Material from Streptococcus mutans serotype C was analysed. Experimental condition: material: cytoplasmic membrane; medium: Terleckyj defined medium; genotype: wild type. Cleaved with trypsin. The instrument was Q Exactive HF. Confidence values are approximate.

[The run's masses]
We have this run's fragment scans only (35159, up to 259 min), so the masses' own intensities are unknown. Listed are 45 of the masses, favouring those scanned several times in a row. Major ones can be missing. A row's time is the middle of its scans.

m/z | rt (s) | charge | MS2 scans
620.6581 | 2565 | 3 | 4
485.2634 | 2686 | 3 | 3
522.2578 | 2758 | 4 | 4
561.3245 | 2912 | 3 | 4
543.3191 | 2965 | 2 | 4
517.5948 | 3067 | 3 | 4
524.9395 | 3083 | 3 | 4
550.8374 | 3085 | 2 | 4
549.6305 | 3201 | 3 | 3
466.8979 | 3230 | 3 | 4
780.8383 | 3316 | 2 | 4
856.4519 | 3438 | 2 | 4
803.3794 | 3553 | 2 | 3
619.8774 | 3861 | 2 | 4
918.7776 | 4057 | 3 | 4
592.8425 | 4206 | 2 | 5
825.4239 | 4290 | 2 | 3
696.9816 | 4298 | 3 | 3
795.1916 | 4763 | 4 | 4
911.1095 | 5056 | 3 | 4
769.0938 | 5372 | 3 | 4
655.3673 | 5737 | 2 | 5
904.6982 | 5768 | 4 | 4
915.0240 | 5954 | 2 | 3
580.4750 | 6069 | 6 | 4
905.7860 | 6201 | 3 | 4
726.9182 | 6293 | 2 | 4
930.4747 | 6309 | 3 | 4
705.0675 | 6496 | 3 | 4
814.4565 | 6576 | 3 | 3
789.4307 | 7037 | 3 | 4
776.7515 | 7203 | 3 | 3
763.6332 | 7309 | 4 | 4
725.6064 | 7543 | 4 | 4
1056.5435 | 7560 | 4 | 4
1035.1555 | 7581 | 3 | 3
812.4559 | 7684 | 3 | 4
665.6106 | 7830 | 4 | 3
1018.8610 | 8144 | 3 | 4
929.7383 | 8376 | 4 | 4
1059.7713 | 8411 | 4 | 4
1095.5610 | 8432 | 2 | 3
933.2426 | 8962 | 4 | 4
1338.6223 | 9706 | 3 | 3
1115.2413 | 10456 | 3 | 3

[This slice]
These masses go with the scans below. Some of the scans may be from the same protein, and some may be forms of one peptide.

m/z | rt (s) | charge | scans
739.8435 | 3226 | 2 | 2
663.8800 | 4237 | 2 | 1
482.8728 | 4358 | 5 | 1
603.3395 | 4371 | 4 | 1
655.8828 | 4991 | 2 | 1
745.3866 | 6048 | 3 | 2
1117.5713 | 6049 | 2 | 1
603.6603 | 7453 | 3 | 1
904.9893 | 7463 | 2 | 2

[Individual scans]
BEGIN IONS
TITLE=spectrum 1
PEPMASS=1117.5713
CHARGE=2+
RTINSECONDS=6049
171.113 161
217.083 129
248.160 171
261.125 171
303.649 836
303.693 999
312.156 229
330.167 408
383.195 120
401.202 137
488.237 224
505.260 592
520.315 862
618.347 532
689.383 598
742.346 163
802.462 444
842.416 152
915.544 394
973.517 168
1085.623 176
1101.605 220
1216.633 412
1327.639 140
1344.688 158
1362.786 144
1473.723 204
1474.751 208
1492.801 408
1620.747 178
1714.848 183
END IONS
Potential peptides:
  AVLDTLM[+15.9949]EQDADILAIQETK as its M+1 isotope [0.90]
Peaks accounted for: 171.113 [b2] | 248.160 [y2] | 261.125 [int LM[+15.9949]] | 312.156 [int LDT-H2O] | 330.167 [int LDT] | 488.237 [y4-NH3] | 505.260 [y4] | 618.347 [y5] | 689.383 [y6] | 802.462 [y7] | 915.544 [y8] | 1101.605 [y10] | 1216.633 [y11] | 1327.639 [y12-NH3] | 1344.688 [y12] | 1473.723 [y13] | 1620.747 [y14]

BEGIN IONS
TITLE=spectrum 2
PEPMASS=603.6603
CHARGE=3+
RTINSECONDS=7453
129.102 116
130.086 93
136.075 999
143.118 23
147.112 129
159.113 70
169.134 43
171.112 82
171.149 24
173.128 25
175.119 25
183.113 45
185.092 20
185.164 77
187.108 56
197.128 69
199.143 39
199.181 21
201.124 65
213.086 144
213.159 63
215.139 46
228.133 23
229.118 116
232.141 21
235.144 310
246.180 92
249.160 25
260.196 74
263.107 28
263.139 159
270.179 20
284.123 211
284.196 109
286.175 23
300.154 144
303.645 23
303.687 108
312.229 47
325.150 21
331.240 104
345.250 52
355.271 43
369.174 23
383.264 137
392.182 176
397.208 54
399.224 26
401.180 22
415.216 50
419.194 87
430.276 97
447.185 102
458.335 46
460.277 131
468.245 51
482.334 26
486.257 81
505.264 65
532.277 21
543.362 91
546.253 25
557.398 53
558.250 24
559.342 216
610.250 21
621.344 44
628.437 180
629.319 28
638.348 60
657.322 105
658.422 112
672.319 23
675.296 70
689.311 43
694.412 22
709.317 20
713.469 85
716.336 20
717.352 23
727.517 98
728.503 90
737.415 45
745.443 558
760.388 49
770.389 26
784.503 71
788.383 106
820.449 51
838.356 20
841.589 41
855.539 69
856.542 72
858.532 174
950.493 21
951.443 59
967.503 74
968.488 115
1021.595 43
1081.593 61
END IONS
Potential peptides:
  YVELPDAYLSVVEALK [0.99]
Peaks accounted for: 129.102 [y1-H2O] | 130.086 [y1-NH3] | 136.075 [immonium Y] | 147.112 [y1] | 159.113 [int SV-CO] | 171.149 [int VV-CO] | 173.128 [int LS-CO] | 183.113 [int LS-H2O] | 185.092 [int PD-CO] | 187.108 [int SV] | 199.143 [int VV] | 201.124 [int LS] | 213.086 [int PD] | 229.118 [int VE] | 235.144 [a2] | 260.196 [y2] | 263.139 [b2] | 284.123 [int PDA] | 286.175 [int SVV] | 300.154 [int VEA] | 331.240 [y3] | 392.182 [b3] | 397.208 [int LPDA] | 399.224 [int VVEA] | 415.216 [int SVVE] | 447.185 [int PDAY] | 460.277 [y4] | 505.264 [b4] | 559.342 [y5] | 658.422 [y6] | 717.352 [b6] | 745.443 [y7] | 760.388 [a7] | 788.383 [b7] | 858.532 [y8] | 951.443 [b8] | 1021.595 [y9]

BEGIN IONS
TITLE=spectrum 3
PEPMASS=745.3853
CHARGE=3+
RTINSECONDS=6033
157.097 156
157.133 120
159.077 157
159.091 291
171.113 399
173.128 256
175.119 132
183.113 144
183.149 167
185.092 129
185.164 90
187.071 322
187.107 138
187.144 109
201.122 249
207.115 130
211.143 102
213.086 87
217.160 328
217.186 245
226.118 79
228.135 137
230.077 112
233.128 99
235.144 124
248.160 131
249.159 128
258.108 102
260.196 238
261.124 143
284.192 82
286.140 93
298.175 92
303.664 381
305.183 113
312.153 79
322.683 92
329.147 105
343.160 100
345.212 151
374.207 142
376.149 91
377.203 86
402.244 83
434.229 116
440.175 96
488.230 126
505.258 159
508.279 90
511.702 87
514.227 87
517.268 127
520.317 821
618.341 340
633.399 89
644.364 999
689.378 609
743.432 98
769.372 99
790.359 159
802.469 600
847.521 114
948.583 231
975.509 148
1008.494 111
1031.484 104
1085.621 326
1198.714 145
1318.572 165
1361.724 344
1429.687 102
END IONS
Potential peptides:
  ADVGADNVMYIHTTLLPYLK [0.90]
Peaks accounted for: 159.077 [a2] | 187.071 [b2] | 260.196 [y2] | 286.140 [b3] | 343.160 [b4] | 520.317 [y4] | 633.399 [y5] | 847.521 [y7] | 948.583 [y8] | 1085.621 [y9] | 1198.714 [y10]

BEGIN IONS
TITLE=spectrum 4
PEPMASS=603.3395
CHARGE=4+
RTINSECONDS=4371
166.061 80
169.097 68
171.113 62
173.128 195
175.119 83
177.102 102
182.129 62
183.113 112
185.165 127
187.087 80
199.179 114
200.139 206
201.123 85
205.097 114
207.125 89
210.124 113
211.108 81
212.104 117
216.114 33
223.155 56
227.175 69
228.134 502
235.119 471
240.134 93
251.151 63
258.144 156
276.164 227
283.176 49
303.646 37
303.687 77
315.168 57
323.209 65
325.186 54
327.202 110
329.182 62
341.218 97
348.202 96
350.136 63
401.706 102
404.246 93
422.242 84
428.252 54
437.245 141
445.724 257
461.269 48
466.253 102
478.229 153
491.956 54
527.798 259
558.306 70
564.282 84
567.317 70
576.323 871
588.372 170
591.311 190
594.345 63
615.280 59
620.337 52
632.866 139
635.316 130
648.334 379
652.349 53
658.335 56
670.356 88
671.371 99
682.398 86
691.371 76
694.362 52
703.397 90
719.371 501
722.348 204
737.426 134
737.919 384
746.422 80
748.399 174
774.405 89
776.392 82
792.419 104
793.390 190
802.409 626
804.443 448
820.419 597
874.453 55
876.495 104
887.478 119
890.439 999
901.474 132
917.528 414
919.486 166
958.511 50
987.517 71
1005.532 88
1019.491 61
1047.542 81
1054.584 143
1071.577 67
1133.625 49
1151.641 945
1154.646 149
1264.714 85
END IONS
Potential peptides:
  KGEYLGATVQVIPHITDALKEK [0.99]
Peaks accounted for: 169.097 [b2-NH3] | 171.113 [int LG] | 173.128 [int TV-CO] | 183.113 [int TV-H2O] | 200.139 [int VQ-CO] | 201.123 [int TV] | 207.125 [int PH-CO] | 223.155 [int HI-CO] | 228.134 [int VQ] | 235.119 [int PH] | 251.151 [int HI] | 258.144 [y2-H2O] | 315.168 [b3] | 327.202 [int VQV] | 329.182 [int TVQ] | 341.218 [int QVI] | 348.202 [int IPH] | 350.136 [int GEY] | 401.706 [b8-H2O(2+)] | 404.246 [y3] | 422.242 [y11(3+)] | 428.252 [int TVQV] | 478.229 [b4] | 527.798 [y9(2+)] | 567.317 [y10-H2O(2+)] | 576.323 [y10(2+)] | 588.372 [y5] | 591.311 [b5] | 620.337 [a6] | 632.866 [y11(2+)] | 648.334 [b6] | 682.398 [y12(2+)] | 703.397 [y6] | 719.371 [b7] | 737.426 [y13-H2O(2+)] | 737.919 [y13-NH3(2+)] | 746.422 [y13(2+)] | 792.419 [a8] | 802.409 [b8-H2O] | 804.443 [y7] | 820.419 [b8] | 901.474 [b9-H2O] | 917.528 [y8] | 919.486 [b9] | 1047.542 [b10] | 1054.584 [y9] | 1133.625 [y10-H2O] | 1151.641 [y10] | 1264.714 [y11]
Likely co-fragmented peptide: GFIPASMIDTR [z=2] - 175.119 [y1] | 205.097 [b2] | 276.164 [y2] | 635.316 [y5] | 722.348 [y6] | 793.390 [y7] | 890.439 [y8]

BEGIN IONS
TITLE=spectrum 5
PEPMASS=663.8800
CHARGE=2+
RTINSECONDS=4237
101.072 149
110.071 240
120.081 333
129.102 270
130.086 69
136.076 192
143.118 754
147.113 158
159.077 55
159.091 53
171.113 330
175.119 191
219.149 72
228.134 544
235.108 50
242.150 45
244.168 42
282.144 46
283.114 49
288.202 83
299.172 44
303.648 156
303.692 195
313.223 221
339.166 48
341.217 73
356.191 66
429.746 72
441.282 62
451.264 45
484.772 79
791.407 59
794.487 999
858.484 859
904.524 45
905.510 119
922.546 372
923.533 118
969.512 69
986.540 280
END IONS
Potential peptides:
  GLGIQPNM[+15.9949]LVIR [0.99]
Peaks accounted for: 101.072 [immonium Q] | 143.118 [a2] | 171.113 [b2] | 175.119 [y1] | 228.134 [b3] | 242.150 [int IQ] | 288.202 [y2] | 299.172 [int GIQ] | 313.223 [a4] | 341.217 [b4] | 429.746 [y7(2+)] | 451.264 [b5-H2O] | 794.487 [y7-CH4SO] | 858.484 [y7] | 922.546 [y8-CH4SO] | 969.512 [y8-NH3] | 986.540 [y8]

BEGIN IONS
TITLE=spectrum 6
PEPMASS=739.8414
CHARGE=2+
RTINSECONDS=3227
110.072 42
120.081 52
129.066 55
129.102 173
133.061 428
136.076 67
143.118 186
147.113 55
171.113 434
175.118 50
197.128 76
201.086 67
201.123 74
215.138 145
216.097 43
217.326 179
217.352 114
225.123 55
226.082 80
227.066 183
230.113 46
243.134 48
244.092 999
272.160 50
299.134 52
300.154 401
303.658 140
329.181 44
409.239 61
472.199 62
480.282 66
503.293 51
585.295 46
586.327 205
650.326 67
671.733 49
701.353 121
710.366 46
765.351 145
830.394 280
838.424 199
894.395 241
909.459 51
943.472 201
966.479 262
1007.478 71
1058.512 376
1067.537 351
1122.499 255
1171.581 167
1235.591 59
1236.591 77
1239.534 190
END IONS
Potential peptides:
  DQIDIEDM[+15.9949]GGTLR [0.99]
Peaks accounted for: 175.118 [y1] | 216.097 [a2] | 226.082 [b2-H2O] | 227.066 [b2-NH3] | 244.092 [b2] | 272.160 [int GTL] | 329.181 [a3] | 472.199 [b4] | 503.293 [y5] | 586.327 [y6-CH4SO] | 650.326 [y6] | 701.353 [y7-CH4SO] | 765.351 [y7] | 830.394 [y8-CH4SO] | 894.395 [y8] | 1007.478 [y9] | 1058.512 [y10-CH4SO] | 1122.499 [y10] | 1235.591 [y11] | 1236.591 [y11 iso1]
Likely co-fragmented peptide: VAEITGAVSGDAYVK [z=2] - 147.113 [y1] | 171.113 [b2] | 300.154 [b3] | 480.282 [y4] | 838.424 [y8] | 909.459 [y9] | 966.479 [y10] | 1067.537 [y11]

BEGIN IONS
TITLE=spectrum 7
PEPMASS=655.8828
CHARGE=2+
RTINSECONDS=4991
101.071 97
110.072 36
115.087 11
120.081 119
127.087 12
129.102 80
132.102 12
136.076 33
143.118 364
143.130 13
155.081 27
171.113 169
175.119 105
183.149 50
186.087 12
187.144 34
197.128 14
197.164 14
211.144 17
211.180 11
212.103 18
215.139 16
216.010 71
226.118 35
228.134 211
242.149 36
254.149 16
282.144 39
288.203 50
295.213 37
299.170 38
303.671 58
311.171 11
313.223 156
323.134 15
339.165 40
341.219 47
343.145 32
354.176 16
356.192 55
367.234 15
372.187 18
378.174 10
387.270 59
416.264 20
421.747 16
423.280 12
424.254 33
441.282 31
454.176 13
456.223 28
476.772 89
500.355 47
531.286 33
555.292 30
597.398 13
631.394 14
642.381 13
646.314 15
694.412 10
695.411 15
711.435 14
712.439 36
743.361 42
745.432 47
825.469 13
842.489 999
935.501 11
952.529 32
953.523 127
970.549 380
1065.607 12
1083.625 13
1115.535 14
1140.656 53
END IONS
Compared with scan 5, the neutral mass is about 15.99 Da lighter. The peaks in common include scan 5's b2, b3, b4, y1 and y2. Shifted by that mass, divided by the ion's charge: scan 5's y7 to 842.489, y7(2+) to 421.747, y8 to 970.549.
Potential peptides:
  GLGIQPNMLVIR [0.99]
Peaks accounted for: 101.071 [immonium Q] | 143.118 [a2] | 171.113 [b2] | 175.119 [y1] | 212.103 [int PN] | 226.118 [int QP] | 228.134 [b3] | 242.149 [int IQ] | 288.203 [y2] | 299.170 [int GIQ] | 313.223 [a4] | 341.219 [b4] | 343.145 [int PNM] | 387.270 [y3] | 421.747 [y7(2+)] | 456.223 [int PNML] | 500.355 [y4] | 555.292 [int PNMLV] | 631.394 [y5] | 745.432 [y6] | 825.469 [y7-NH3] | 842.489 [y7] | 953.523 [y8-NH3] | 970.549 [y8] | 1083.625 [y9] | 1140.656 [y10]

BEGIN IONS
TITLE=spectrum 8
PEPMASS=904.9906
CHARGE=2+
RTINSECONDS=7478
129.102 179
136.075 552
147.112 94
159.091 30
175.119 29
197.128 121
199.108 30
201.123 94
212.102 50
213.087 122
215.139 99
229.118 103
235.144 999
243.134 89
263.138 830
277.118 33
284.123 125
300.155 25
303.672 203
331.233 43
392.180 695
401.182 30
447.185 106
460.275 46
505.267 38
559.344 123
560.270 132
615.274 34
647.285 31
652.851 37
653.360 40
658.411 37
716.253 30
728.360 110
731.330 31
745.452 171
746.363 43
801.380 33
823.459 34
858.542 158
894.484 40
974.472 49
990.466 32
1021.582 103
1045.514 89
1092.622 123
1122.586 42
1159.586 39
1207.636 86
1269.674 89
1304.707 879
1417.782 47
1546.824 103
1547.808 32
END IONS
Same neutral mass as scan 2, in a different charge state and at about the same time. Shared peaks include scan 2's y1, y3, y4, y5, y6, y7, y8 and y9.
Potential peptides:
  YVELPDAYLSVVEALK [0.99]
Peaks accounted for: 129.102 [y1-H2O] | 136.075 [immonium Y] | 147.112 [y1] | 201.123 [int LS] | 213.087 [int PD] | 215.139 [int EL-CO] | 229.118 [int VE] | 235.144 [a2] | 243.134 [int EL] | 263.138 [b2] | 284.123 [int PDA] | 300.155 [int VEA] | 331.233 [y3] | 392.180 [b3] | 447.185 [int PDAY] | 460.275 [y4] | 505.267 [b4] | 559.344 [y5] | 560.270 [int PDAYL] | 652.851 [y12(2+)] | 658.411 [y6] | 745.452 [y7] | 823.459 [y15(2+)] | 858.542 [y8] | 1021.582 [y9] | 1092.622 [y10] | 1207.636 [y11] | 1304.707 [y12] | 1417.782 [y13] | 1546.824 [y14]

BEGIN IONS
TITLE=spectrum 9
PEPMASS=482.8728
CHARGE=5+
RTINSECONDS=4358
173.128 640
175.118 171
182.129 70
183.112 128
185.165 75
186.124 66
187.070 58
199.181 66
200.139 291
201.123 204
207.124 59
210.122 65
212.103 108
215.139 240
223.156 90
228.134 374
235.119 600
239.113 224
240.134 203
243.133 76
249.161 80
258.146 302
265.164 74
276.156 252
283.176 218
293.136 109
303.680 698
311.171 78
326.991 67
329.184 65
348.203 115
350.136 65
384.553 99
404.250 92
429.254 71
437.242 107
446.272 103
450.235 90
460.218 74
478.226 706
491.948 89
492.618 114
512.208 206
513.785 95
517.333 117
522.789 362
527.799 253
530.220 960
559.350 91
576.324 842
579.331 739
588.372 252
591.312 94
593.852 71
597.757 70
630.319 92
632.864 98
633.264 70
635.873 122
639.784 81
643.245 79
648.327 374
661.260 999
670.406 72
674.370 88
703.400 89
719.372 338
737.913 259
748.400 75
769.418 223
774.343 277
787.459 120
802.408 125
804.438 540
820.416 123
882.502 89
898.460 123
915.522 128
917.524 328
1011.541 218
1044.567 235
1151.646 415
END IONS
Same neutral mass as scan 4, in a different charge state and at about the same time. The peaks in common include that scan's y5, y6, y7, y8, y9(2+), y10, y10(2+) and y11(2+).
Potential peptides:
  KGEYLGATVQVIPHITDALKEK [0.99]
Peaks accounted for: 186.124 [b2] | 258.146 [y2-H2O] | 276.156 [y2] | 311.171 [int TVQ-H2O] | 329.184 [int TVQ] | 348.203 [int IPH] | 350.136 [int GEY] | 384.553 [y10(3+)] | 404.250 [y3] | 450.235 [a4] | 460.218 [b4-H2O] | 478.226 [b4] | 517.333 [y4] | 527.799 [y9(2+)] | 576.324 [y10(2+)] | 588.372 [y5] | 591.312 [b5] | 630.319 [b6-H2O] | 632.864 [y11(2+)] | 648.327 [b6] | 703.400 [y6] | 719.372 [b7] | 737.913 [y13-NH3(2+)] | 787.459 [y14-NH3(2+)] | 802.408 [b8-H2O] | 804.438 [y7] | 820.416 [b8] | 917.524 [y8] | 1151.646 [y10]
Likely co-fragmented peptide: EREDMIIEQIREIEK [z=4] - 530.220 [b4] | 661.260 [b5] | 774.343 [b6] | 915.522 [y7] | 1044.567 [y8]

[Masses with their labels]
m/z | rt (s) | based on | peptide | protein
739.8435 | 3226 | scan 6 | DQIDIEDM[+15.9949]GGTLR | pyrG
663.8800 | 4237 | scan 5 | GLGIQPNM[+15.9949]LVIR | pyrG
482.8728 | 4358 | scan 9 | KGEYLGATVQVIPHITDALKEK | pyrG
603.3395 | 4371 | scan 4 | KGEYLGATVQVIPHITDALKEK | pyrG
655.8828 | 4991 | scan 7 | GLGIQPNMLVIR | pyrG
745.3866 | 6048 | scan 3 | ADVGADNVMYIHTTLLPYLK | pyrG
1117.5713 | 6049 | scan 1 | AVLDTLM[+15.9949]EQDADILAIQETK as its M+1 isotope | smnA
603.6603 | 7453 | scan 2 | YVELPDAYLSVVEALK | pyrG
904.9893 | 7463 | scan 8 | YVELPDAYLSVVEALK | pyrG

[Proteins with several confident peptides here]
- Scans 2, 3, 4, 5, 6, 7, 8 and 9: 5 peptides of CTP synthase (pyrG, Q8DWG1). These scans cover residues 104-125, 163-182, 201-212, 299-314 and 420-432 of its 536 residues.